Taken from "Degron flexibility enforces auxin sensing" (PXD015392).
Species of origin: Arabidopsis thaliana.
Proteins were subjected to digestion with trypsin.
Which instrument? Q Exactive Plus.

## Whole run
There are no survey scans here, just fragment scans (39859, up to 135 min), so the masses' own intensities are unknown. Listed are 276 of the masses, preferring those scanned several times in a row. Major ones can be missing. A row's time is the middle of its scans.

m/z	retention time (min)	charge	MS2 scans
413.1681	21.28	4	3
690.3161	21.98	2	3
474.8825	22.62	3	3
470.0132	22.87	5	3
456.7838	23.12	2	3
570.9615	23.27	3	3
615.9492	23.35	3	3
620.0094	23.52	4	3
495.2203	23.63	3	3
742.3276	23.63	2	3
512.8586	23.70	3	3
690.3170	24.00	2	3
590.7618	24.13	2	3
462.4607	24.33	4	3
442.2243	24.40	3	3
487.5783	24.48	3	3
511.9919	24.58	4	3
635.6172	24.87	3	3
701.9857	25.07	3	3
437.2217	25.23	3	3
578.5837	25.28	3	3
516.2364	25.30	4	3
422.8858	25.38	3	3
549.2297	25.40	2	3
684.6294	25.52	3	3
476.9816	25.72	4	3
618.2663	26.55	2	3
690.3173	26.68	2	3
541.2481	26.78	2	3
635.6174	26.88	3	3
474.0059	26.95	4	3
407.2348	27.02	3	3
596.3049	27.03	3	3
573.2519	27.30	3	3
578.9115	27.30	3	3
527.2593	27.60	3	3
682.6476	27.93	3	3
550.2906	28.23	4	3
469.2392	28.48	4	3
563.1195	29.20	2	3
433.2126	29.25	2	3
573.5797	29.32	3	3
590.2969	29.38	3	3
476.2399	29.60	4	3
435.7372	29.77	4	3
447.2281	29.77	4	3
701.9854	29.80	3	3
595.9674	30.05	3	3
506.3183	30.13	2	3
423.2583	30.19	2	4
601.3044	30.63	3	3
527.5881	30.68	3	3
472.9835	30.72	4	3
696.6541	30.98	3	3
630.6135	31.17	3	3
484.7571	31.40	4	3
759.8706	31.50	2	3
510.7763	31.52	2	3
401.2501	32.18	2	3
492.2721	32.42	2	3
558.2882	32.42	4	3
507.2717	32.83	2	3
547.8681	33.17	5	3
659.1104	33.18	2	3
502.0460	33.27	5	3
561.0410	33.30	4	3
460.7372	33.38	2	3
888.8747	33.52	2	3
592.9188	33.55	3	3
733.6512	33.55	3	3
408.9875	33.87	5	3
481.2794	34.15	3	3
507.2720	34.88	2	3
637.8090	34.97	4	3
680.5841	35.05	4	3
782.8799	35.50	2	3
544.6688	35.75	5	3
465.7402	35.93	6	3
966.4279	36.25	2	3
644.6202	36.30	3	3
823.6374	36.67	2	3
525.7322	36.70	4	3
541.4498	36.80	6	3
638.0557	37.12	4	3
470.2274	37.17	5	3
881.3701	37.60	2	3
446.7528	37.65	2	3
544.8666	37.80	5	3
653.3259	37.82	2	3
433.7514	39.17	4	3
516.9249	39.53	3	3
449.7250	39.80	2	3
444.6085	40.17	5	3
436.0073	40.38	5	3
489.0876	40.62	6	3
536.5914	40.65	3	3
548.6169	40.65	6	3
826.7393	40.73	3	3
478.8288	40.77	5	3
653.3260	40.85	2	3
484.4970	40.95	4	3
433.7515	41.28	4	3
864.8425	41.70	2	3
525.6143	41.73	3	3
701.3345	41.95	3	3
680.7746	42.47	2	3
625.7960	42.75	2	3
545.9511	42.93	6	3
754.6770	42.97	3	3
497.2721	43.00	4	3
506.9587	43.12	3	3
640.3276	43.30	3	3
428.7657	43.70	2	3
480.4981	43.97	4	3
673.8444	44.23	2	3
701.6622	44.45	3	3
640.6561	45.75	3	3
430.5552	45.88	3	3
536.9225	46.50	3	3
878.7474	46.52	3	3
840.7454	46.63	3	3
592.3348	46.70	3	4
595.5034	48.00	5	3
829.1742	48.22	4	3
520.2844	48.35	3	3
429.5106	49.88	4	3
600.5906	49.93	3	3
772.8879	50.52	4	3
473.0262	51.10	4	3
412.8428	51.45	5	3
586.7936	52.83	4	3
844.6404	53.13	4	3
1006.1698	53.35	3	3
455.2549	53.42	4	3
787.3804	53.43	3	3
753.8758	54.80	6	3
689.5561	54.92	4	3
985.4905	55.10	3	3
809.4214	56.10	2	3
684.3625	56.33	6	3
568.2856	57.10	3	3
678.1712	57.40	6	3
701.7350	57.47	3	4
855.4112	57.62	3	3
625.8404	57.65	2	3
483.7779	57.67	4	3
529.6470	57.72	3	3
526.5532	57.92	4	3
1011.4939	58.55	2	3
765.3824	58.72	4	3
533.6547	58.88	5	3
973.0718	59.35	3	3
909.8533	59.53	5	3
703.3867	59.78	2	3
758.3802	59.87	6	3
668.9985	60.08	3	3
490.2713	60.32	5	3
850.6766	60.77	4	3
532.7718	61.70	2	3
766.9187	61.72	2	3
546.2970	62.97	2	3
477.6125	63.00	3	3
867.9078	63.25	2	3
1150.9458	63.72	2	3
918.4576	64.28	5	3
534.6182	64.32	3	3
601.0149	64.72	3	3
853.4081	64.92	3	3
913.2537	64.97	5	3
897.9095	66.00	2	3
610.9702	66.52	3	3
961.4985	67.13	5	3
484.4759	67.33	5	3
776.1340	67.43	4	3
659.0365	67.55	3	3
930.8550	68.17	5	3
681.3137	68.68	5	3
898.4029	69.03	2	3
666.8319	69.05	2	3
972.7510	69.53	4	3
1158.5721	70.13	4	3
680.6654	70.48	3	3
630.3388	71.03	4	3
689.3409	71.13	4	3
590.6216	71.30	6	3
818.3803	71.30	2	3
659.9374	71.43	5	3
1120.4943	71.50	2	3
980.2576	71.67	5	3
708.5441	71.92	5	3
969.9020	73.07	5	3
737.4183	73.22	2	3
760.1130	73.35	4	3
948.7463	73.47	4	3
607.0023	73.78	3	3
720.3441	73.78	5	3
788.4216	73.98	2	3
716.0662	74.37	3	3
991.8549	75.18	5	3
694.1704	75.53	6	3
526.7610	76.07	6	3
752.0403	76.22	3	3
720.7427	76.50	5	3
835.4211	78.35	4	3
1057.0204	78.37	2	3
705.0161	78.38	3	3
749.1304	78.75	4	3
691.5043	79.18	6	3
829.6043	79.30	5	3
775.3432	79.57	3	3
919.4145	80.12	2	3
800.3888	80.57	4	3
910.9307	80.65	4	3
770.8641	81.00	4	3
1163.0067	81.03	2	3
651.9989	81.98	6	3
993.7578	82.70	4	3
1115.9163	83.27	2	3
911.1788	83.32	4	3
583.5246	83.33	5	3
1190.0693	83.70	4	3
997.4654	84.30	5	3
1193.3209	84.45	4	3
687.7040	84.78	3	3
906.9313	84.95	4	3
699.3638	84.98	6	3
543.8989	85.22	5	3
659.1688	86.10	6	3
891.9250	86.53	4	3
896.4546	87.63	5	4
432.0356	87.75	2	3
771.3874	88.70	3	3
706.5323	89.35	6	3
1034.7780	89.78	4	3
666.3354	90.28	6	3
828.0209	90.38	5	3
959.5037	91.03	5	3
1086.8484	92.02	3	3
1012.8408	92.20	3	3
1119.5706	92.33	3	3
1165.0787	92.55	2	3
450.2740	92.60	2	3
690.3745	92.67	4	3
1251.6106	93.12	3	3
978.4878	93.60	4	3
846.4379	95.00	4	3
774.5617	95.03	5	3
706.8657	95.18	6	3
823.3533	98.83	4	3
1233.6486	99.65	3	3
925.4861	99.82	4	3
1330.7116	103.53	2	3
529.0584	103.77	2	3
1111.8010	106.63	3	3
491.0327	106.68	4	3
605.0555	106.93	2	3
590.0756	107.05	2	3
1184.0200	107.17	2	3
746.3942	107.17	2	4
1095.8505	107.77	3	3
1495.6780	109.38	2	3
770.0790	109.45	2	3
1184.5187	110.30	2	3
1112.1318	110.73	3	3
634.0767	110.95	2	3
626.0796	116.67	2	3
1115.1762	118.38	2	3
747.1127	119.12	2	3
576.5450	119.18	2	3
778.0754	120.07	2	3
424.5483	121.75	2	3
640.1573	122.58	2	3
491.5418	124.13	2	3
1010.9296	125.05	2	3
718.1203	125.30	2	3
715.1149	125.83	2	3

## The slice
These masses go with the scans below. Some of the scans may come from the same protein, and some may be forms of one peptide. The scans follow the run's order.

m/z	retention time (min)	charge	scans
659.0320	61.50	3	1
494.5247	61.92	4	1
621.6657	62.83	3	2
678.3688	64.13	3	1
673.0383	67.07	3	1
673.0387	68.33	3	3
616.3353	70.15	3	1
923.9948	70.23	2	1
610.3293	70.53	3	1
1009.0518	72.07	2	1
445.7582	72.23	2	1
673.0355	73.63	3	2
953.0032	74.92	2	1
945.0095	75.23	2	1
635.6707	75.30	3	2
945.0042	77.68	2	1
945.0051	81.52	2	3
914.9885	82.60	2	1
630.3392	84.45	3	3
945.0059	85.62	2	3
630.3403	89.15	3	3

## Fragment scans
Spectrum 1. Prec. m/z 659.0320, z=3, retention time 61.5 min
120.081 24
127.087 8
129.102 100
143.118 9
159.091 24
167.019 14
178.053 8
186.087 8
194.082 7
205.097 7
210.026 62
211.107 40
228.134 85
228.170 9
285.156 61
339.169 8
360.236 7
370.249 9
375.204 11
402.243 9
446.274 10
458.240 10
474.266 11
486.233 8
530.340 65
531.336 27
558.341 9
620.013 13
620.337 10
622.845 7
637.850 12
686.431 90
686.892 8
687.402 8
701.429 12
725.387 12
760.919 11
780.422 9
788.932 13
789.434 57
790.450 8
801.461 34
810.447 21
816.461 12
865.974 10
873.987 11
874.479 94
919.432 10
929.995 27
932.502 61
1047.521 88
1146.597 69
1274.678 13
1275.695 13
Candidate: VQGLGFVKVN(deam)MDGVGIGRK
Match probability: 99%
Protein: Auxin-responsive protein IAA12 (IAA12, Q38830)
Fragment assignments: 129.102 -> y1-H2O, 874.479 -> y17^2, 686.431 -> y7, 1047.521 -> y10, 228.134 -> b2, 1146.597 -> y11, 530.340 -> y5, 285.156 -> b3, 932.502 -> y9, 789.434 -> y15^2, 211.107 -> b2-NH3, 801.461 -> y8, 929.995 -> y18-NH3^2, 120.081 -> Imm-F, 1274.678 -> y12, 637.850 -> y12^2, 375.204 -> internal-GLGF, 760.919 -> y14^2, 458.240 -> y9-NH3^2, 865.974 -> y17-NH3^2, 228.170 -> internal-VK, 780.422 -> y15-H2O^2, 186.087 -> internal-QG, 205.097 -> internal-GF, 360.236 -> y3

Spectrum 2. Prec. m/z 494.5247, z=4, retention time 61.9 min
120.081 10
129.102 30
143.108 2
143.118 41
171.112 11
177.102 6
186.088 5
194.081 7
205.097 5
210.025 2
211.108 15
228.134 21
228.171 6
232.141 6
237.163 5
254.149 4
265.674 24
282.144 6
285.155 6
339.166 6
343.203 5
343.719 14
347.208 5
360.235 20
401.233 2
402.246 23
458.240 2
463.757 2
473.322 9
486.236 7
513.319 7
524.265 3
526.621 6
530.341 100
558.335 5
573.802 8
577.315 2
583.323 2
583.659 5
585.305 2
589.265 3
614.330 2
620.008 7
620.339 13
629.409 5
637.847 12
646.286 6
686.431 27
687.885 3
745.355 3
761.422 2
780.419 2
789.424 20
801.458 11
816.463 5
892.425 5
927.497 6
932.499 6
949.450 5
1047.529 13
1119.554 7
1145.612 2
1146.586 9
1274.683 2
The same neutral mass as scan 1, in a different charge state and at about the same time. Shared peaks include scan 1's y7, y8, y9, y10, y11, y12, y12^2 and y15^2.
Candidate: VQGLGFVKVN(deam)MDGVGIGRK
Match probability: 99%
Protein: Auxin-responsive protein IAA12 (IAA12, Q38830)
Fragment assignments: 530.341 -> y5, 143.118 -> internal-GL-CO, 129.102 -> y1-H2O, 686.431 -> y7, 265.674 -> y5^2, 228.134 -> b2, 360.235 -> y3, 789.424 -> y15^2, 211.108 -> b2-NH3, 343.719 -> y7^2, 1047.529 -> y10, 637.847 -> y12^2, 801.458 -> y8, 171.112 -> internal-GL, 120.081 -> Imm-F, 1146.586 -> y11, 473.322 -> y4, 573.802 -> y11^2, 513.319 -> y5-NH3, 932.499 -> y9, 228.171 -> internal-VK, 526.621 -> y15^3, 285.155 -> b3, 177.102 -> internal-GF-CO, 237.163 -> y4^2, 205.097 -> internal-GF, 629.409 -> y6, 186.088 -> internal-QG, 524.265 -> y10^2, 458.240 -> y9-NH3^2, 1274.683 -> y12, 585.305 -> b6-NH3, 583.323 -> y17^3, 780.419 -> y15-H2O^2, 401.233 -> y8^2

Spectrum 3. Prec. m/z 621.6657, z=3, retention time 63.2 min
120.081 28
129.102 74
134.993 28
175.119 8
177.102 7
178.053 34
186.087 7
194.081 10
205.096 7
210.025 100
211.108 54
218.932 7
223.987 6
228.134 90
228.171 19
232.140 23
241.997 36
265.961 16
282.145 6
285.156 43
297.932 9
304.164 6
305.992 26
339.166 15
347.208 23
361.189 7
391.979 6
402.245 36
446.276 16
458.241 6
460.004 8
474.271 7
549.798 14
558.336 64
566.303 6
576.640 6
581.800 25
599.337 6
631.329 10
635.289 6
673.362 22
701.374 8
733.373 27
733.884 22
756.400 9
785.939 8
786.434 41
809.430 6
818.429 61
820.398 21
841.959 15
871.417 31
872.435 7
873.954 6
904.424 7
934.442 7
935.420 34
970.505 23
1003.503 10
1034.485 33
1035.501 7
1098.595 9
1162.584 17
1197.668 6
Relative to scan 2, the neutral mass is about 112.09 Da lighter. Recurring here: that scan's b2 and b3. Shifted by that mass, divided by the ion's charge: scan 2's y9 to 820.398 (y8 here), y10 to 935.420 (y9 here), y11 to 1034.485 (y10 here), y12 to 1162.584 (y11 here), y12^2 to 581.800 (y11^2 here).
Candidate: VQGLGFVKVN(deam)M(ox)DGVGIGR
Match probability: 98%
Protein: Auxin-responsive protein IAA12 (IAA12, Q38830)
Fragment assignments: 228.134 -> b2, 558.336 -> y6, 818.429 -> y16^2, 211.108 -> b2-NH3, 285.156 -> b3, 786.434 -> y16-CH4SO^2, 402.245 -> y4, 935.420 -> y9, 1034.485 -> y10, 120.081 -> Imm-F, 733.373 -> y14^2, 581.800 -> y11^2, 232.140 -> y2, 673.362 -> y7, 820.398 -> y8, 228.171 -> internal-VK, 1162.584 -> y11, 549.798 -> y11-CH4SO^2, 631.329 -> y12^2, 756.400 -> y8-CH4SO, 1098.595 -> y11-CH4SO, 175.119 -> y1, 701.374 -> y14-CH4SO^2, 205.096 -> internal-GF, 186.087 -> internal-QG, 177.102 -> internal-GF-CO, 599.337 -> y12-CH4SO^2, 304.164 -> internal-GFV, 809.430 -> y16-H2O^2

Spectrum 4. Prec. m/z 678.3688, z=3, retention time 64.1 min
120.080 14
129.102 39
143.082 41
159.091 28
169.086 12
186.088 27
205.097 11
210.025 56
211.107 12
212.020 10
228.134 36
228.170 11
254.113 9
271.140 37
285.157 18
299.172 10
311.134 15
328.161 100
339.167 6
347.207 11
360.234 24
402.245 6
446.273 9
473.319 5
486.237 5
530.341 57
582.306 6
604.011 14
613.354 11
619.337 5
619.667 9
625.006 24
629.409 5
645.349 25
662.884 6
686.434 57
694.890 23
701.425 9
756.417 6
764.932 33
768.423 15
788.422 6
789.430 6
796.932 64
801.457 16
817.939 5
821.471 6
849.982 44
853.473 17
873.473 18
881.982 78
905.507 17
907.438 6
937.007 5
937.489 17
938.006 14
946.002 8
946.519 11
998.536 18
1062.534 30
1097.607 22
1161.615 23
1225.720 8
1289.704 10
Relative to scan 1, the neutral mass is about 58.01 Da heavier. The peaks in common include that scan's y3, y5, y7 and y8.
Candidate: (carb)-VQGLGFVKVNM(ox)DGVGIGRK
Match probability: 85%
Protein: Auxin-responsive protein IAA12 (IAA12, Q38830)
Fragment assignments: 328.161 -> b3, 881.982 -> y17^2, 796.932 -> y15^2, 530.341 -> y5, 686.434 -> y7, 849.982 -> y17-CH4SO^2, 143.082 -> b1, 129.102 -> y1-H2O, 271.140 -> b2, 228.134 -> internal-GLG, 764.932 -> y15-CH4SO^2, 1062.534 -> y10, 186.088 -> internal-QG, 645.349 -> y12^2, 360.234 -> y3, 1161.615 -> y11, 694.890 -> y13^2, 1097.607 -> y11-CH4SO, 998.536 -> y10-CH4SO, 873.473 -> y17-NH3^2, 853.473 -> y16^2, 801.457 -> y8, 311.134 -> b3-NH3, 768.423 -> y14^2, 120.080 -> Imm-F, 205.097 -> internal-GF, 228.170 -> internal-VK, 613.354 -> y12-CH4SO^2, 299.172 -> internal-QGL, 1289.704 -> y12, 254.113 -> b2-NH3, 662.884 -> y13-CH4SO^2, 788.422 -> y15-NH3^2, 821.471 -> y16-CH4SO^2, 473.319 -> y4, 629.409 -> y6, 937.007 -> y18-H2O^2

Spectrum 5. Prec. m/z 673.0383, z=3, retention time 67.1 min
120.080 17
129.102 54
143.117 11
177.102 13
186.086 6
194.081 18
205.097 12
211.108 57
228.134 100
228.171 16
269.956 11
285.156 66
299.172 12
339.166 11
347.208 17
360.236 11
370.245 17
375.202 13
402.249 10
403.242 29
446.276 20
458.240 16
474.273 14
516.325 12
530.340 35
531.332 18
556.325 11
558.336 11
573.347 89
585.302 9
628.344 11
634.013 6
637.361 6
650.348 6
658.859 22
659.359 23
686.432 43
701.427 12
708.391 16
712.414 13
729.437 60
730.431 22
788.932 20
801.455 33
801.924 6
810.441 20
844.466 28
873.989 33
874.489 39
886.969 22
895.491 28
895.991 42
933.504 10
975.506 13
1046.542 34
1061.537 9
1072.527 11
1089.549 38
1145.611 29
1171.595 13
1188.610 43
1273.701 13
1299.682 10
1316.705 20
Candidate: unknown

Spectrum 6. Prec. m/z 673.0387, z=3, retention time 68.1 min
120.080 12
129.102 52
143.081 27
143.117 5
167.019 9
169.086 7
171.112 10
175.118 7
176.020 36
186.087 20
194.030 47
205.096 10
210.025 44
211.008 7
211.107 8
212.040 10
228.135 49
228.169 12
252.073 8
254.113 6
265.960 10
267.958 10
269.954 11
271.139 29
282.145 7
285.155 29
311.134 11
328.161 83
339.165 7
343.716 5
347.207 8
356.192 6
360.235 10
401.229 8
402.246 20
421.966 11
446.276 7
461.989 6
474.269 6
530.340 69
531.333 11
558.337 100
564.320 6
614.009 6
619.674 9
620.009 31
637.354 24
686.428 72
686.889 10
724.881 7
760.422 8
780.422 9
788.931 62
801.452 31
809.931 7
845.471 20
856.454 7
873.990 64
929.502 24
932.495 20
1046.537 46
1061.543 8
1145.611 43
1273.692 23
Against scan 4, the neutral mass is about 15.99 Da lighter. The peaks in common include scan 4's b1, b2, b3, y3, y5, y7 and y8. Shifted by that mass, divided by the ion's charge: that scan's y10 to 1046.537, y11 to 1145.611, y12 to 1273.692, y12^2 to 637.354, y13^2 to 686.889.
Candidate: (carb)-VQGLGFVKVNMDGVGIGRK
Match probability: 85%
Protein: Auxin-responsive protein IAA12 (IAA12, Q38830)
Fragment assignments: 328.161 -> b3, 686.428 -> y7, 530.340 -> y5, 873.990 -> y17^2, 788.931 -> y15^2, 129.102 -> y1-H2O, 228.135 -> internal-GLG, 1046.537 -> y10, 1145.611 -> y11, 801.452 -> y8, 271.139 -> b2, 143.081 -> b1, 637.354 -> y12^2, 929.502 -> y18-NH3^2, 1273.692 -> y12, 845.471 -> y16^2, 932.495 -> y9, 186.087 -> internal-QG, 120.080 -> Imm-F, 228.169 -> internal-VK, 311.134 -> b3-NH3, 205.096 -> internal-GF, 686.889 -> y13^2, 171.112 -> internal-GL, 360.235 -> y3, 780.422 -> y15-NH3^2, 760.422 -> y14^2, 401.229 -> y8^2, 254.113 -> b2-NH3, 356.192 -> internal-QGLG, 343.716 -> y7^2, 143.117 -> internal-GL-CO

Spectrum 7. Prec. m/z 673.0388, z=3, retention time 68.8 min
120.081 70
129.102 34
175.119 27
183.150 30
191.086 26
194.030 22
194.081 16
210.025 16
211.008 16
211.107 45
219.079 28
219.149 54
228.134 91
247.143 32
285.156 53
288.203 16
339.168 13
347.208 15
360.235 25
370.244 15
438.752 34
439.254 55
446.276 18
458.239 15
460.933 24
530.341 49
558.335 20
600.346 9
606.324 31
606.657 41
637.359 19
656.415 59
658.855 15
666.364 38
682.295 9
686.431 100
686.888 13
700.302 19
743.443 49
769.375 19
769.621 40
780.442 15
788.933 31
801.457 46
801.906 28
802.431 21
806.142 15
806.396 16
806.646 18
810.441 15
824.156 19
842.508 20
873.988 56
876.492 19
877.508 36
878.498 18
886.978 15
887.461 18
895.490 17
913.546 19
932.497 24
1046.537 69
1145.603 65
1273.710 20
Candidate: unassigned

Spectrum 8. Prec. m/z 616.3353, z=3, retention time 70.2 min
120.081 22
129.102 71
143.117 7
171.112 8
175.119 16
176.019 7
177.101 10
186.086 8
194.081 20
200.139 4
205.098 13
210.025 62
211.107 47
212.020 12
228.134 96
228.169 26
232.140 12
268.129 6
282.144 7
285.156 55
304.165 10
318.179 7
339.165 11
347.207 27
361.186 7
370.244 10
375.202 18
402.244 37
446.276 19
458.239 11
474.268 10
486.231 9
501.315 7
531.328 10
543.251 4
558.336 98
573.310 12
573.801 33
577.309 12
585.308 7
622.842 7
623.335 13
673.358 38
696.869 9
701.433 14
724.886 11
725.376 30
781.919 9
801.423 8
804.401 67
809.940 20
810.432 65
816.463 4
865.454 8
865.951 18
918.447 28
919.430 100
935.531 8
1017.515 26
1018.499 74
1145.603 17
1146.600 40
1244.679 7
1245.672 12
Compared with scan 3, this peptide measures about 15.99 Da lighter. Recurring here: that scan's b2, b3, y1, y2, y4, y6 and y7. Shifted by that mass, divided by the ion's charge: scan 3's y8 to 804.401, y9 to 919.430, y10 to 1018.499, y11 to 1146.600, y11^2 to 573.801.
Candidate: VQGLGFVKVN(deam)MDGVGIGR
Match probability: 90%
Protein: Auxin-responsive protein IAA12 (IAA12, Q38830)
Fragment assignments: 919.430 -> y9, 558.336 -> y6, 228.134 -> b2, 1018.499 -> y10, 804.401 -> y8, 810.432 -> y16^2, 285.156 -> b3, 211.107 -> b2-NH3, 1146.600 -> y11, 673.358 -> y7, 402.244 -> y4, 573.801 -> y11^2, 725.376 -> y14^2, 228.169 -> internal-VK, 120.081 -> Imm-F, 865.951 -> y17-NH3^2, 375.202 -> internal-GLGF, 175.119 -> y1, 623.335 -> y12^2, 205.098 -> internal-GF, 1245.672 -> y12, 232.140 -> y2, 177.101 -> internal-GF-CO, 304.165 -> internal-GFV, 781.919 -> y15^2, 696.869 -> y13^2, 865.454 -> y17-H2O^2, 171.112 -> internal-GL, 186.086 -> internal-QG, 801.423 -> y16-H2O^2, 318.179 -> internal-LGF, 143.117 -> internal-GL-CO, 501.315 -> y5, 585.308 -> b6-NH3, 268.129 -> b3-NH3, 200.139 -> a2

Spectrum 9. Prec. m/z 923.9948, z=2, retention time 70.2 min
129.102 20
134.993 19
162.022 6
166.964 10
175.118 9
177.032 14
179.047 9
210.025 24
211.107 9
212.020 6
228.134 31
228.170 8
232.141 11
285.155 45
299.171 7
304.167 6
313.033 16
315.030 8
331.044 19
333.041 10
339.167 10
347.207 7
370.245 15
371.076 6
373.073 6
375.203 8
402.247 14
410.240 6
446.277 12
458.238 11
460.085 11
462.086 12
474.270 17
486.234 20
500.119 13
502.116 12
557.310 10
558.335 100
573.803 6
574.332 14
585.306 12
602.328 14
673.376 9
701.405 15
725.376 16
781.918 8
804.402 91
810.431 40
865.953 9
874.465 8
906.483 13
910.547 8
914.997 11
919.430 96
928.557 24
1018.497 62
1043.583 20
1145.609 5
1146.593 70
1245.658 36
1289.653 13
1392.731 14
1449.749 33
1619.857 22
Same neutral mass as scan 8, at another charge and at about the same time. Shared peaks include that scan's y9, y10, y11, y11^2, y12, y14^2, y15^2 and y16^2.
Candidate: VQGLGFVKVN(deam)MDGVGIGR
Match probability: 99%
Protein: Auxin-responsive protein IAA12 (IAA12, Q38830)
Fragment assignments: 558.335 -> y6, 919.430 -> y9, 804.402 -> y8, 1146.593 -> y11, 1018.497 -> y10, 285.155 -> b3, 810.431 -> y16^2, 1245.658 -> y12, 1449.749 -> y14, 228.134 -> b2, 928.557 -> b9, 1619.857 -> y16, 1043.583 -> b10, 725.376 -> y14^2, 701.405 -> b7, 574.332 -> a6, 1392.731 -> y13, 402.247 -> y4, 602.328 -> b6, 1289.653 -> b12, 585.306 -> b6-NH3, 232.141 -> y2, 914.997 -> prec-H2O^2, 865.953 -> y17-NH3^2, 175.118 -> y1, 211.107 -> b2-NH3, 874.465 -> y17^2, 781.918 -> y15^2, 228.170 -> internal-VK, 910.547 -> b9-H2O, 375.203 -> internal-GLGF, 299.171 -> internal-QGL, 304.167 -> internal-GFV, 573.803 -> y11^2

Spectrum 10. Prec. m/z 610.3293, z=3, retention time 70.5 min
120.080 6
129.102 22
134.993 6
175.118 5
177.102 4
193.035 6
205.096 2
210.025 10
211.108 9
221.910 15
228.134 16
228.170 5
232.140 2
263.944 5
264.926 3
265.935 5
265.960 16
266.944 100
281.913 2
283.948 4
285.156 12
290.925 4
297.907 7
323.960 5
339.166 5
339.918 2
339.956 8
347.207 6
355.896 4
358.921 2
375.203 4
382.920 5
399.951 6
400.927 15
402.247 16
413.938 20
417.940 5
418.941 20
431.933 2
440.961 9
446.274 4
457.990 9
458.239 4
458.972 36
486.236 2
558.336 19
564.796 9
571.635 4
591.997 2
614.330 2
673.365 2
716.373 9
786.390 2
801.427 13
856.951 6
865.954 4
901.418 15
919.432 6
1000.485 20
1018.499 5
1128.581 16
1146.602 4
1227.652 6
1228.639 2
Compared with scan 9, this peptide measures about 18.01 Da lighter. The peaks in common include that scan's b2, b3, y1, y2, y4 and y6. Shifted by that mass, divided by the ion's charge: scan 9's y9 to 901.418, y10 to 1000.485, y11 to 1128.581, y11^2 to 564.796, y12 to 1227.652.
Candidate: VQGLGFVKVN(-nh3)MDGVGIGR
Match probability: 70%
Protein: Auxin-responsive protein IAA12 (IAA12, Q38830), if the peptide is right
Fragment assignments: 1000.485 -> y10, 558.336 -> y6, 402.247 -> y4, 1128.581 -> y11, 228.134 -> b2, 901.418 -> y9, 801.427 -> y16^2, 285.156 -> b3, 564.796 -> y11^2, 716.373 -> y14^2, 211.108 -> b2-NH3, 856.951 -> y17-NH3^2, 120.080 -> Imm-F, 1227.652 -> y12, 175.118 -> y1, 375.203 -> internal-GLGF, 232.140 -> y2, 614.330 -> y12^2, 673.365 -> y7, 786.390 -> y8-H2O

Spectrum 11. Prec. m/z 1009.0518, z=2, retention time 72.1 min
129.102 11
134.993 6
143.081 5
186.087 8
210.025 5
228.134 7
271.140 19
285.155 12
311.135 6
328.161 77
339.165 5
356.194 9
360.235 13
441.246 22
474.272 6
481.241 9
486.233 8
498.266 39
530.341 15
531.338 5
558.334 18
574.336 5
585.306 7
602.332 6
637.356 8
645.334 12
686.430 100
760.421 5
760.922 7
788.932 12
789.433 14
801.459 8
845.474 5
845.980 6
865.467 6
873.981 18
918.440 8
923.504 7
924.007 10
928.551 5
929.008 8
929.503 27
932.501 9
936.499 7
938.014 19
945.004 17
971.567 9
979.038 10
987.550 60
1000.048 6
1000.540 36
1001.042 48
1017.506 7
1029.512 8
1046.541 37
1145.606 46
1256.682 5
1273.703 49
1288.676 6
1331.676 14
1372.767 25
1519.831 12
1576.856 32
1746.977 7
The same neutral mass as scan 6, in a different charge state, but 4 min later. Recurring here: scan 6's y10, y11, y12, y12^2, y14^2, y15^2, y16^2 and y17^2.
Candidate: (carb)-VQGLGFVKVNMDGVGIGRK
Match probability: 85%
Protein: Auxin-responsive protein IAA12 (IAA12, Q38830)
Fragment assignments: 686.430 -> y7, 328.161 -> b3, 1273.703 -> y12, 1001.042 -> prec-NH3^2 isotope, 1145.606 -> y11, 498.266 -> b5, 1046.541 -> y10, 1000.540 -> prec-NH3^2, 1576.856 -> y15, 929.503 -> y18-NH3^2, 1372.767 -> y13, 441.246 -> b4, 271.140 -> b2, 938.014 -> y18^2, 873.981 -> y17^2, 530.341 -> y5, 1331.676 -> b12, 789.433 -> y15^2 isotope, 360.235 -> y3, 788.932 -> y15^2, 645.334 -> b6, 1519.831 -> y14, 129.102 -> y1-H2O, 932.501 -> y9, 971.567 -> b9, 481.241 -> b5-NH3, 356.194 -> internal-QGLG, 929.008 -> y18-H2O^2, 186.087 -> internal-QG, 801.459 -> y8, 1029.512 -> y10-NH3, 637.356 -> y12^2, 1746.977 -> y17, 228.134 -> internal-GLG, 760.922 -> y14^2 isotope, 865.467 -> y17-NH3^2, 845.980 -> y16^2 isotope, 1000.048 -> prec-H2O^2, 311.135 -> b3-NH3, 143.081 -> b1, 845.474 -> y16^2, 1256.682 -> y12-NH3, 760.421 -> y14^2

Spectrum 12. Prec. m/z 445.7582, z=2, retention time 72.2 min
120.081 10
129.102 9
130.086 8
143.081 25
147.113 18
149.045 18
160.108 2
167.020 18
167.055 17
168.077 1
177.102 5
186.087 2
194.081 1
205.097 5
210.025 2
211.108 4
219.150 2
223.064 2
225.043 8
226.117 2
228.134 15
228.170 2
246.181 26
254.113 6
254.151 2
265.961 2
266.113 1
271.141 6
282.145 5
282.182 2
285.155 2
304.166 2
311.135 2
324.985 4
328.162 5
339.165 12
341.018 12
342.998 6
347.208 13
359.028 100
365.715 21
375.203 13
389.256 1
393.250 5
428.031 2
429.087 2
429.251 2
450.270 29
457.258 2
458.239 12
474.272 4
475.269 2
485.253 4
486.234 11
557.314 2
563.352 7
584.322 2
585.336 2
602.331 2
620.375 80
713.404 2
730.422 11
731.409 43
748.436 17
Relative to scan 11, this peptide measures about 1126.59 Da lighter. The peaks in common include scan 11's b1, b2 and b3. Shifted by that mass, divided by the ion's charge: scan 11's y12 to 147.113 (y1 here), y13 to 246.181 (y2 here), y14 to 393.250 (y3 here), y15 to 450.270 (y4 here), y16^2 to 282.182 (y5^2 here).
Candidate: (carb)-VQGLGFVK
Match probability: 85%
Protein: Auxin-responsive protein IAA12 (IAA12, Q38830)
Fragment assignments: 620.375 -> y6, 731.409 -> y7-NH3, 450.270 -> y4, 246.181 -> y2, 143.081 -> b1, 147.113 -> y1, 748.436 -> y7, 228.134 -> internal-GLG, 375.203 -> internal-GLGF, 120.081 -> Imm-F, 129.102 -> y1-H2O, 130.086 -> y1-NH3, 563.352 -> y5, 271.141 -> b2, 254.113 -> b2-NH3, 393.250 -> y3, 328.162 -> b3, 205.097 -> internal-GF, 177.102 -> internal-GF-CO, 228.170 -> y2-H2O, 311.135 -> b3-NH3, 186.087 -> internal-QG, 282.182 -> y5^2, 304.166 -> internal-GFV

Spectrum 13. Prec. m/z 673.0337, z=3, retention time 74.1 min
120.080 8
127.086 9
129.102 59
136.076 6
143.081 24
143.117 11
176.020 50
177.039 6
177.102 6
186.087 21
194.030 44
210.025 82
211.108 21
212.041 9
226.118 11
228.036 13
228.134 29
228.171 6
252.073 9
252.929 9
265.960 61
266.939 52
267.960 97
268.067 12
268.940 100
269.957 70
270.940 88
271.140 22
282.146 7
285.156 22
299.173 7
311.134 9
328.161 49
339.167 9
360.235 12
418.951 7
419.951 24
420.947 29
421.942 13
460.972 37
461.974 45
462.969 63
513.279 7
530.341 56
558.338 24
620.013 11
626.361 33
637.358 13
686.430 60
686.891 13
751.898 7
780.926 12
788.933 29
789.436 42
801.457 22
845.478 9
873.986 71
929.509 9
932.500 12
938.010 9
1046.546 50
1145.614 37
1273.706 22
The same neutral mass as scan 11, at another charge, but 2 min later. The peaks in common include that scan's y10, y11, y12, y12^2, y15^2, y16^2, y17^2 and y18^2.
Candidate: (carb)-VQGLGFVKVNMDGVGIGRK
Match probability: 85%
Protein: Auxin-responsive protein IAA12 (IAA12, Q38830)
Fragment assignments: 873.986 -> y17^2, 686.430 -> y7, 129.102 -> y1-H2O, 530.341 -> y5, 1046.546 -> y10, 328.161 -> b3, 789.436 -> y15^2 isotope, 1145.614 -> y11, 228.134 -> internal-GLG, 788.933 -> y15^2, 143.081 -> b1, 801.457 -> y8, 271.140 -> b2, 1273.706 -> y12, 686.891 -> y13^2, 637.358 -> y12^2, 932.500 -> y9, 360.235 -> y3, 938.010 -> y18^2, 311.134 -> b3-NH3, 845.478 -> y16^2, 929.509 -> y18-NH3^2, 120.080 -> Imm-F, 299.173 -> internal-QGL

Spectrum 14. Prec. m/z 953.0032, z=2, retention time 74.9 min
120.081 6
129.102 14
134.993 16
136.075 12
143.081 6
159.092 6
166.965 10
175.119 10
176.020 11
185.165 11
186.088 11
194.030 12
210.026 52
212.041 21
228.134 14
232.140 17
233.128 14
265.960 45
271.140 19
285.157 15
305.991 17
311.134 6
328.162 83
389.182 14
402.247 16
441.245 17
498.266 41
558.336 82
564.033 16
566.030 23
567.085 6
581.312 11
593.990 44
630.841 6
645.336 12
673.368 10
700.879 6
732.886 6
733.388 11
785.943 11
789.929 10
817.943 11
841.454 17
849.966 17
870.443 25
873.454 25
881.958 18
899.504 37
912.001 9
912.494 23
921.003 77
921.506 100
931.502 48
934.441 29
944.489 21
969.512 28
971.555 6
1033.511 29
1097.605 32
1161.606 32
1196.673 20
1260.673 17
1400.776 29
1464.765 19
Compared with scan 4, the neutral mass is about 128.09 Da lighter. The peaks in common include scan 4's b1, b2 and b3. Moved by the same mass: that scan's y3 to 232.140 (y2 here), y5 to 402.247 (y4 here), y7 to 558.336 (y6 here), y8 to 673.368 (y7 here), y10 to 934.441 (y9 here).
Candidate: (carb)-VQGLGFVKVNM(ox)DGVGIGR
Match probability: 90%
Protein: Auxin-responsive protein IAA12 (IAA12, Q38830)
Fragment assignments: 921.506 -> prec-CH4SO^2 isotope, 328.162 -> b3, 558.336 -> y6, 921.003 -> prec-CH4SO^2, 498.266 -> b5, 1097.605 -> y11-CH4SO, 1161.606 -> y11, 934.441 -> y9, 1033.511 -> y10, 969.512 -> y10-CH4SO, 873.454 -> y17-NH3^2, 870.443 -> y9-CH4SO, 944.489 -> prec-NH3^2, 1196.673 -> y12-CH4SO, 1464.765 -> y14, 271.140 -> b2, 441.245 -> b4, 232.140 -> y2, 1260.673 -> y12, 402.247 -> y4, 228.134 -> internal-GLG, 645.336 -> b6, 581.312 -> y11^2, 785.943 -> y16-CH4SO^2, 817.943 -> y16^2, 673.368 -> y7, 175.119 -> y1, 630.841 -> y12^2, 732.886 -> y14^2, 143.081 -> b1, 120.081 -> Imm-F, 311.134 -> b3-NH3

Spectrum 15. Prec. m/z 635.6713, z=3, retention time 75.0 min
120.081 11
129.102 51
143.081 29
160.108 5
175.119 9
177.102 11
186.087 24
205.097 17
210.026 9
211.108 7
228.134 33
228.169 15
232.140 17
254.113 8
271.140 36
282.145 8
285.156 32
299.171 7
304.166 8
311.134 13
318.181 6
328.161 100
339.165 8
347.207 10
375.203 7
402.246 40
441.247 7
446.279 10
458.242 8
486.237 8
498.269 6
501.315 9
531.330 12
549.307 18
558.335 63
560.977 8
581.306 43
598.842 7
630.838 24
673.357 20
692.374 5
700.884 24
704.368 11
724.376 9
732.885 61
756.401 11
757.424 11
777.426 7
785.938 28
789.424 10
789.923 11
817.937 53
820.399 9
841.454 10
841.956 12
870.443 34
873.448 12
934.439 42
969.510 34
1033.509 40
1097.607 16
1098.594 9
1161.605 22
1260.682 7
The same neutral mass as scan 14, at another charge and at about the same time. The peaks in common include scan 14's y9, y10, y11, y11^2, y12, y12^2, y14^2 and y16^2.
Candidate: (carb)-VQGLGFVKVNM(ox)DGVGIGR
Match probability: 80%
Protein: Auxin-responsive protein IAA12 (IAA12, Q38830), if the peptide is right
Fragment assignments: 328.161 -> b3, 558.335 -> y6, 732.885 -> y14^2, 817.937 -> y16^2, 581.306 -> y11^2, 934.439 -> y9, 1033.509 -> y10, 402.246 -> y4, 271.140 -> b2, 969.510 -> y10-CH4SO, 870.443 -> y9-CH4SO, 228.134 -> internal-GLG, 143.081 -> b1, 785.938 -> y16-CH4SO^2, 700.884 -> y14-CH4SO^2, 630.838 -> y12^2, 186.087 -> internal-QG, 1161.605 -> y11, 673.357 -> y7, 549.307 -> y11-CH4SO^2, 205.097 -> internal-GF, 232.140 -> y2, 1097.607 -> y11-CH4SO, 228.169 -> internal-VK, 311.134 -> b3-NH3, 873.448 -> y17-NH3^2, 177.102 -> internal-GF-CO, 757.424 -> y15-CH4SO^2, 120.081 -> Imm-F, 756.401 -> y8-CH4SO, 704.368 -> y13^2, 789.923 -> y15^2 isotope, 789.424 -> y15^2, 175.119 -> y1, 820.399 -> y8, 501.315 -> y5, 724.376 -> y14-NH3^2, 254.113 -> b2-NH3, 304.166 -> internal-GFV, 598.842 -> y12-CH4SO^2, 299.171 -> internal-QGL, 375.203 -> internal-GLGF, 1260.682 -> y12, 441.247 -> b4, 318.181 -> internal-LGF, 498.269 -> b5

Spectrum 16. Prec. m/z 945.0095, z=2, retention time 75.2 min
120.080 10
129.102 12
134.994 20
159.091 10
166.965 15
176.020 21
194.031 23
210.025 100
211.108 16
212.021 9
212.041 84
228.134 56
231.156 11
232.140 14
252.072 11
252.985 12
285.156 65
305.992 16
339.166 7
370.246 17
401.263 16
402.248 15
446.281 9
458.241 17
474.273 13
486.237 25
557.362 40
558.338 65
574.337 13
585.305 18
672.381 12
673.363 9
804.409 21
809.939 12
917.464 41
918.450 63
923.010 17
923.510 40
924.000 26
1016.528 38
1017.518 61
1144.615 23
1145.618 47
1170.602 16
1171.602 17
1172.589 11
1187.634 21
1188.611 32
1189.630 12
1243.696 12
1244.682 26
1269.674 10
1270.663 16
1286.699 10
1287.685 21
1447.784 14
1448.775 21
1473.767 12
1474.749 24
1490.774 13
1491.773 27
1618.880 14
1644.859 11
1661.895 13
Relative to scan 14, this peptide measures about 15.99 Da lighter. Shared peaks include that scan's y2, y4, y6 and y7. Shifted by that mass: that scan's y9 to 918.450, y10 to 1017.518.
Candidate: VQGLGFVK(carb)VNMDGVGIGR
Match probability: 90%
Protein: Auxin-responsive protein IAA12 (IAA12, Q38830)
Fragment assignments: 558.338 -> y6, 285.156 -> b3, 918.450 -> y9, 1017.518 -> y10, 228.134 -> b2, 1188.611 -> y11, 1491.773 -> y14, 1474.749 -> y14-NH3, 804.409 -> y8, 1287.685 -> y12, 585.305 -> b6-NH3, 370.246 -> internal-VK(carb)V, 1171.602 -> y11-NH3, 211.108 -> b2-NH3, 1270.663 -> y12-NH3, 1170.602 -> y11-H2O, 402.248 -> y4, 232.140 -> y2, 1661.895 -> y16, 1473.767 -> y14-H2O, 1644.859 -> y16-NH3, 120.080 -> Imm-F, 1269.674 -> y12-H2O, 673.363 -> y7

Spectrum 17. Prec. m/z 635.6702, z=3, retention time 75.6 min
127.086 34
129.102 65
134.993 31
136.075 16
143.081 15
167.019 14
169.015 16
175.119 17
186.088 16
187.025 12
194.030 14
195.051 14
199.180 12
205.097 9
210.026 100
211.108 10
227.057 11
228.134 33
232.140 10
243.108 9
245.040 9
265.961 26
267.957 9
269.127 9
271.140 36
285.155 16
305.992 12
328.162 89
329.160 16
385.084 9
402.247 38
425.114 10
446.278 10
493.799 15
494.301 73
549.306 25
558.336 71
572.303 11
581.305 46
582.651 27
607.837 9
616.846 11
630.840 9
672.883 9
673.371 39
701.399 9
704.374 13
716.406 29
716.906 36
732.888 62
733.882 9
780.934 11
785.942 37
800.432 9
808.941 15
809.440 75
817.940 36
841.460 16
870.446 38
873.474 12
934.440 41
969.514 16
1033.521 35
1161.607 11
The same neutral mass as scan 14, at another charge. The peaks in common include that scan's y7, y9, y10, y11, y11^2, y12^2, y14^2 and y16^2.
Candidate: (carb)-VQGLGFVKVNM(ox)DGVGIGR
Match probability: 85%
Protein: Auxin-responsive protein IAA12 (IAA12, Q38830)
Fragment assignments: 328.162 -> b3, 558.336 -> y6, 732.888 -> y14^2, 581.305 -> y11^2, 934.440 -> y9, 673.371 -> y7, 402.247 -> y4, 870.446 -> y9-CH4SO, 785.942 -> y16-CH4SO^2, 271.140 -> b2, 817.940 -> y16^2, 1033.521 -> y10, 228.134 -> internal-GLG, 549.306 -> y11-CH4SO^2, 175.119 -> y1, 969.514 -> y10-CH4SO, 186.088 -> internal-QG, 143.081 -> b1, 808.941 -> y16-H2O^2, 704.374 -> y13^2, 572.303 -> y11-H2O^2, 1161.607 -> y11, 232.140 -> y2, 630.840 -> y12^2, 205.097 -> internal-GF

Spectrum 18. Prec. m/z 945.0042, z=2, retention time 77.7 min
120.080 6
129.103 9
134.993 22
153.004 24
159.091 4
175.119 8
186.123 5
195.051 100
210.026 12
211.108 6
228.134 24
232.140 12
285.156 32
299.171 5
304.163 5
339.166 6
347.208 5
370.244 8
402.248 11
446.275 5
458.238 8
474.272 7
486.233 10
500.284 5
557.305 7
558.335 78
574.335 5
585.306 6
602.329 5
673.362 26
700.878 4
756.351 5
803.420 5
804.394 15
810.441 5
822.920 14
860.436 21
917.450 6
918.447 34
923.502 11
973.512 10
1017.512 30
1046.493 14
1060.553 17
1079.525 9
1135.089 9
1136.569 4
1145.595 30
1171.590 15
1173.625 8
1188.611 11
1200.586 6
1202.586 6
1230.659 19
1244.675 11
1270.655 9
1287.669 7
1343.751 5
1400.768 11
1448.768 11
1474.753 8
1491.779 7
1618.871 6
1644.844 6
Same precursor as scan 16, but 2 min later. Recurring here: that scan's y2, y4, y6, y7, y9, y10, y11 and y14.
Candidate: VQGLGFVK(carb)VNMDGVGIGR
Match probability: 90%
Protein: Auxin-responsive protein IAA12 (IAA12, Q38830)
Fragment assignments: 558.335 -> y6, 918.447 -> y9, 285.156 -> b3, 1017.512 -> y10, 673.362 -> y7, 228.134 -> b2, 1171.590 -> y11-NH3, 232.140 -> y2, 402.248 -> y4, 1188.611 -> y11, 1270.655 -> y12-NH3, 175.119 -> y1, 370.244 -> internal-VK(carb)V, 1474.753 -> y14-NH3, 1491.779 -> y14, 211.108 -> b2-NH3, 1644.844 -> y16-NH3, 585.306 -> b6-NH3, 120.080 -> Imm-F, 304.163 -> internal-GFV, 574.335 -> a6, 602.329 -> b6, 299.171 -> internal-QGL

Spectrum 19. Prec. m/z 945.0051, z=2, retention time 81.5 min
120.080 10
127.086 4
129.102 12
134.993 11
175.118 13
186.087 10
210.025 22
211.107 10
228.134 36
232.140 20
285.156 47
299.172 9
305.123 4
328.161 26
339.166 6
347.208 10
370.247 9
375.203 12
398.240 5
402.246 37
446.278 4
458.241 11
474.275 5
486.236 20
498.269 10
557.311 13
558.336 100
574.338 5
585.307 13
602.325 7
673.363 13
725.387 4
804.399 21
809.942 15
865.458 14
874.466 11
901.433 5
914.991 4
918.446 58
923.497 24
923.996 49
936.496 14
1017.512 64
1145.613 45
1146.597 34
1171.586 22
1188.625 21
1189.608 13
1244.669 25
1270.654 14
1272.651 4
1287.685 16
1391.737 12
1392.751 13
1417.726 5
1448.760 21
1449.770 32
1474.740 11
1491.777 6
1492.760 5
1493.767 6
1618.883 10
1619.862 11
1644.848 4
Same precursor as scan 18, but 4 min later. Shared peaks include that scan's y2, y4, y6, y7, y9, y10, y11 and y14.
Candidate: VQGLGFVK(carb)VNMDGVGIGR
Match probability: 90%
Protein: Auxin-responsive protein IAA12 (IAA12, Q38830)
Fragment assignments: 558.336 -> y6, 1017.512 -> y10, 918.446 -> y9, 285.156 -> b3, 402.246 -> y4, 228.134 -> b2, 1171.586 -> y11-NH3, 1188.625 -> y11, 804.399 -> y8, 232.140 -> y2, 1287.685 -> y12, 1270.654 -> y12-NH3, 936.496 -> prec-NH3^2, 673.363 -> y7, 175.118 -> y1, 585.307 -> b6-NH3, 375.203 -> internal-GLGF, 1474.740 -> y14-NH3, 120.080 -> Imm-F, 211.107 -> b2-NH3, 186.087 -> internal-QG, 370.247 -> a4, 299.172 -> internal-QGL, 602.325 -> b6, 1491.777 -> y14, 574.338 -> a6, 1417.726 -> y13-NH3, 398.240 -> b4, 1644.848 -> y16-NH3

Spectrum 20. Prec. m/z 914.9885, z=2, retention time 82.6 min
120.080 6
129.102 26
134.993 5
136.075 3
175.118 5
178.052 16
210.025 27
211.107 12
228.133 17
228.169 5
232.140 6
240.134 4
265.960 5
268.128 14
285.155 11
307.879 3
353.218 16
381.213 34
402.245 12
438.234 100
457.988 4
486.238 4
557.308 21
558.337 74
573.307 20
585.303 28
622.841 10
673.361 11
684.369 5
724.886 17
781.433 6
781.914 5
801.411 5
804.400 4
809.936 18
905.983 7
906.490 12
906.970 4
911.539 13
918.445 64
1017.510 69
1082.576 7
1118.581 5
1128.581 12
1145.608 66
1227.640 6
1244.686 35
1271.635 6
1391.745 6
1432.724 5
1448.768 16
Compared with scan 9, the neutral mass is about 18.01 Da lighter. Shared peaks include scan 9's y1, y2, y4, y6 and y8. Moved by the same mass: that scan's b12 to 1271.635.
Candidate: VQ(-nh3)GLGFVKVNMDGVGIGR
Match probability: 70%
Protein: Auxin-responsive protein IAA12 (IAA12, Q38830), if the peptide is right
Fragment assignments: 438.234 -> b5, 558.337 -> y6, 1017.510 -> y10, 1145.608 -> y11, 918.445 -> y9, 1244.686 -> y12, 381.213 -> b4, 585.303 -> b6, 557.308 -> a6, 573.307 -> y11^2, 809.936 -> y16^2, 228.133 -> internal-GLG, 724.886 -> y14^2, 353.218 -> a4, 1448.768 -> y14, 268.128 -> b3, 911.539 -> b9, 402.245 -> y4, 906.490 -> prec-H2O^2 isotope, 1128.581 -> y11-NH3, 211.107 -> b2, 673.361 -> y7, 622.841 -> y12^2, 905.983 -> prec-H2O^2, 781.433 -> y15^2, 1391.745 -> y13, 232.140 -> y2, 120.080 -> Imm-F, 1227.640 -> y12-NH3, 1271.635 -> b12, 175.118 -> y1, 684.369 -> b7, 228.169 -> internal-VK, 804.400 -> y8, 240.134 -> a3

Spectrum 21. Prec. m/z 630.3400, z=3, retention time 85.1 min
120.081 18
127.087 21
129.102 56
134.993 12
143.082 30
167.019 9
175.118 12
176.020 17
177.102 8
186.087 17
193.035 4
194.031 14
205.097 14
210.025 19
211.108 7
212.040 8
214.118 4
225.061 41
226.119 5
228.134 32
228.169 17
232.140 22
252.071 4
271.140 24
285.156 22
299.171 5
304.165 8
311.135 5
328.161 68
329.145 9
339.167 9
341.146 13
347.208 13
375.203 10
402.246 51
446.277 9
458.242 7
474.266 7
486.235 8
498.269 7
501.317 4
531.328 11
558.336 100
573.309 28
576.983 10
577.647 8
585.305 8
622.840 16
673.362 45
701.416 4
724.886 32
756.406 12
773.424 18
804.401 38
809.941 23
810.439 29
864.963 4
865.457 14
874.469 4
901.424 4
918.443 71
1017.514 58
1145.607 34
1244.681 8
Same neutral mass as scan 19, in a different charge state, but 4 min later. A modification may sit on another residue here, which would move the fragments between the two sites. Recurring here: that scan's y1, y2, y4, y6, y7, y8, y9 and y10.
Candidate: (carb)-VQGLGFVKVNMDGVGIGR
Match probability: 85%
Protein: Auxin-responsive protein IAA12 (IAA12, Q38830)
Fragment assignments: 558.336 -> y6, 918.443 -> y9, 328.161 -> b3, 1017.514 -> y10, 402.246 -> y4, 673.362 -> y7, 804.401 -> y8, 1145.607 -> y11, 228.134 -> internal-GLG, 724.886 -> y14^2, 143.082 -> b1, 810.439 -> y16^2 isotope, 573.309 -> y11^2, 271.140 -> b2, 809.941 -> y16^2, 232.140 -> y2, 120.081 -> Imm-F, 186.087 -> internal-QG, 228.169 -> internal-VK, 622.840 -> y12^2, 865.457 -> y17-NH3^2, 205.097 -> internal-GF, 175.118 -> y1, 375.203 -> internal-GLGF, 329.145 -> internal-DGVG, 1244.681 -> y12, 304.165 -> internal-GFV, 177.102 -> internal-GF-CO, 498.269 -> b5, 311.135 -> b3-NH3, 299.171 -> internal-QGL, 901.424 -> y9-NH3, 864.963 -> y17-H2O^2, 501.317 -> y5, 214.118 -> internal-VN

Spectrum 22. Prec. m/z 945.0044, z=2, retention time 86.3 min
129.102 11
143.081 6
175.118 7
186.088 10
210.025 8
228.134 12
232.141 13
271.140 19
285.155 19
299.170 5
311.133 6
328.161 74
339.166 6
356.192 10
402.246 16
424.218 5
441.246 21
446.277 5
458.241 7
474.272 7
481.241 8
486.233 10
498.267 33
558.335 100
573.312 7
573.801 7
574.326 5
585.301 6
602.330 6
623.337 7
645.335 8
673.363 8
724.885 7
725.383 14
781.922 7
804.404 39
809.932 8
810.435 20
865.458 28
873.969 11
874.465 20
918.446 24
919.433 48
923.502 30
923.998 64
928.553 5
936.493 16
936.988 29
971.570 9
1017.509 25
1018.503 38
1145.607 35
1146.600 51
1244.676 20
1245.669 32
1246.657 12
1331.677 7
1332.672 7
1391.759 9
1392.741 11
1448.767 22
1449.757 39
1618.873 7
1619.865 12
Same precursor as scan 18, but 9 min later. A modification may sit on another residue here, which would move the fragments between the two sites. Shared peaks include that scan's y1, y2, y4, y6, y7, y9 and y10.
Candidate: (carb)-VQGLGFVKVNMDGVGIGR
Match probability: 85%
Protein: Auxin-responsive protein IAA12 (IAA12, Q38830)
Fragment assignments: 558.335 -> y6, 328.161 -> b3, 804.404 -> y8, 1145.607 -> y11, 498.267 -> b5, 936.988 -> prec-NH3^2 isotope, 865.458 -> y17-NH3^2, 1017.509 -> y10, 918.446 -> y9, 1448.767 -> y14, 441.246 -> b4, 874.465 -> y17^2 isotope, 1244.676 -> y12, 271.140 -> b2, 402.246 -> y4, 936.493 -> prec-NH3^2, 232.141 -> y2, 1619.865 -> y16 isotope, 228.134 -> internal-GLG, 873.969 -> y17^2, 186.088 -> internal-QG, 356.192 -> internal-QGLG, 971.570 -> b9, 673.363 -> y7, 645.335 -> b6, 809.932 -> y16^2, 481.241 -> b5-NH3, 175.118 -> y1, 1332.672 -> b12 isotope, 573.312 -> y11^2, 1618.873 -> y16, 1331.677 -> b12, 724.885 -> y14^2, 143.081 -> b1, 311.133 -> b3-NH3, 424.218 -> b4-NH3, 299.170 -> internal-QGL

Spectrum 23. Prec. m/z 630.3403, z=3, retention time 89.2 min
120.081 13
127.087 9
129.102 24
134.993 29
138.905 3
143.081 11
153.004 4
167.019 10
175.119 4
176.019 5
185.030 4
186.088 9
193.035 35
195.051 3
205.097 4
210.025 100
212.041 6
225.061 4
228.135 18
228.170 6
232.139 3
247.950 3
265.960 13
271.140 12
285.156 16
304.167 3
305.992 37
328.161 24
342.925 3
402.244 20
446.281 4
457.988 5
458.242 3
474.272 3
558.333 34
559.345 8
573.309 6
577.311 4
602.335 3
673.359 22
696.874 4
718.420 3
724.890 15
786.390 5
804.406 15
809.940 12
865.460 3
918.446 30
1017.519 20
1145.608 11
Same precursor as scan 21, but 4 min later. The peaks in common include that scan's y7, y8, y9, y10, y11, y11^2, y14^2 and y16^2.
Candidate: (carb)-VQGLGFVKVNMDGVGIGR
Match probability: 85%
Protein: Auxin-responsive protein IAA12 (IAA12, Q38830)
Fragment assignments: 558.333 -> y6, 918.446 -> y9, 328.161 -> b3, 673.359 -> y7, 1017.519 -> y10, 402.244 -> y4, 228.135 -> internal-GLG, 724.890 -> y14^2, 804.406 -> y8, 120.081 -> Imm-F, 809.940 -> y16^2, 271.140 -> b2, 1145.608 -> y11, 143.081 -> b1, 186.088 -> internal-QG, 573.309 -> y11^2, 228.170 -> internal-VK, 786.390 -> y8-H2O, 175.119 -> y1, 205.097 -> internal-GF, 304.167 -> internal-GFV, 865.460 -> y17-NH3^2, 232.139 -> y2

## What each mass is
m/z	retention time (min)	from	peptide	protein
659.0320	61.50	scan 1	VQGLGFVKVN(deam)MDGVGIGRK	IAA12
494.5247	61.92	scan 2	VQGLGFVKVN(deam)MDGVGIGRK	IAA12
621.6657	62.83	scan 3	VQGLGFVKVN(deam)M(ox)DGVGIGR	IAA12
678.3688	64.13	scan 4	(carb)-VQGLGFVKVNM(ox)DGVGIGRK	IAA12
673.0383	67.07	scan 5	unknown	-
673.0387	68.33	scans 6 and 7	(carb)-VQGLGFVKVNMDGVGIGRK	IAA12
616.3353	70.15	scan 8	VQGLGFVKVN(deam)MDGVGIGR	IAA12
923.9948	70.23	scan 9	VQGLGFVKVN(deam)MDGVGIGR	IAA12
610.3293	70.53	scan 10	VQGLGFVKVN(-nh3)MDGVGIGR (uncertain)	IAA12, if the peptide is right
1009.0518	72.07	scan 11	(carb)-VQGLGFVKVNMDGVGIGRK	IAA12
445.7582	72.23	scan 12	(carb)-VQGLGFVK	IAA12
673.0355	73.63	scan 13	(carb)-VQGLGFVKVNMDGVGIGRK	IAA12
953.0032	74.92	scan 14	(carb)-VQGLGFVKVNM(ox)DGVGIGR	IAA12
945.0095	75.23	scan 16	VQGLGFVK(carb)VNMDGVGIGR	IAA12
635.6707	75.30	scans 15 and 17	(carb)-VQGLGFVKVNM(ox)DGVGIGR	IAA12
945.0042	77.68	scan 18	VQGLGFVK(carb)VNMDGVGIGR	IAA12
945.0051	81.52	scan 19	VQGLGFVK(carb)VNMDGVGIGR	IAA12
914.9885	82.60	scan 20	VQ(-nh3)GLGFVKVNMDGVGIGR (uncertain)	IAA12, if the peptide is right
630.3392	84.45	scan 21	(carb)-VQGLGFVKVNMDGVGIGR	IAA12
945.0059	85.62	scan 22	(carb)-VQGLGFVKVNMDGVGIGR	IAA12
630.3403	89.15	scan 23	(carb)-VQGLGFVKVNMDGVGIGR	IAA12

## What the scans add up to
- Scans 1, 2, 3, 4, 6, 8, 9, 11, 12, 13, 14, 16, 17, 18, 19, 21, 22 and 23: 3 peptides of Auxin-responsive protein IAA12 (IAA12, Q38830). These scans cover residues 121-139 of its 239 residues. Scans 10, 15 and 20 may belong here too.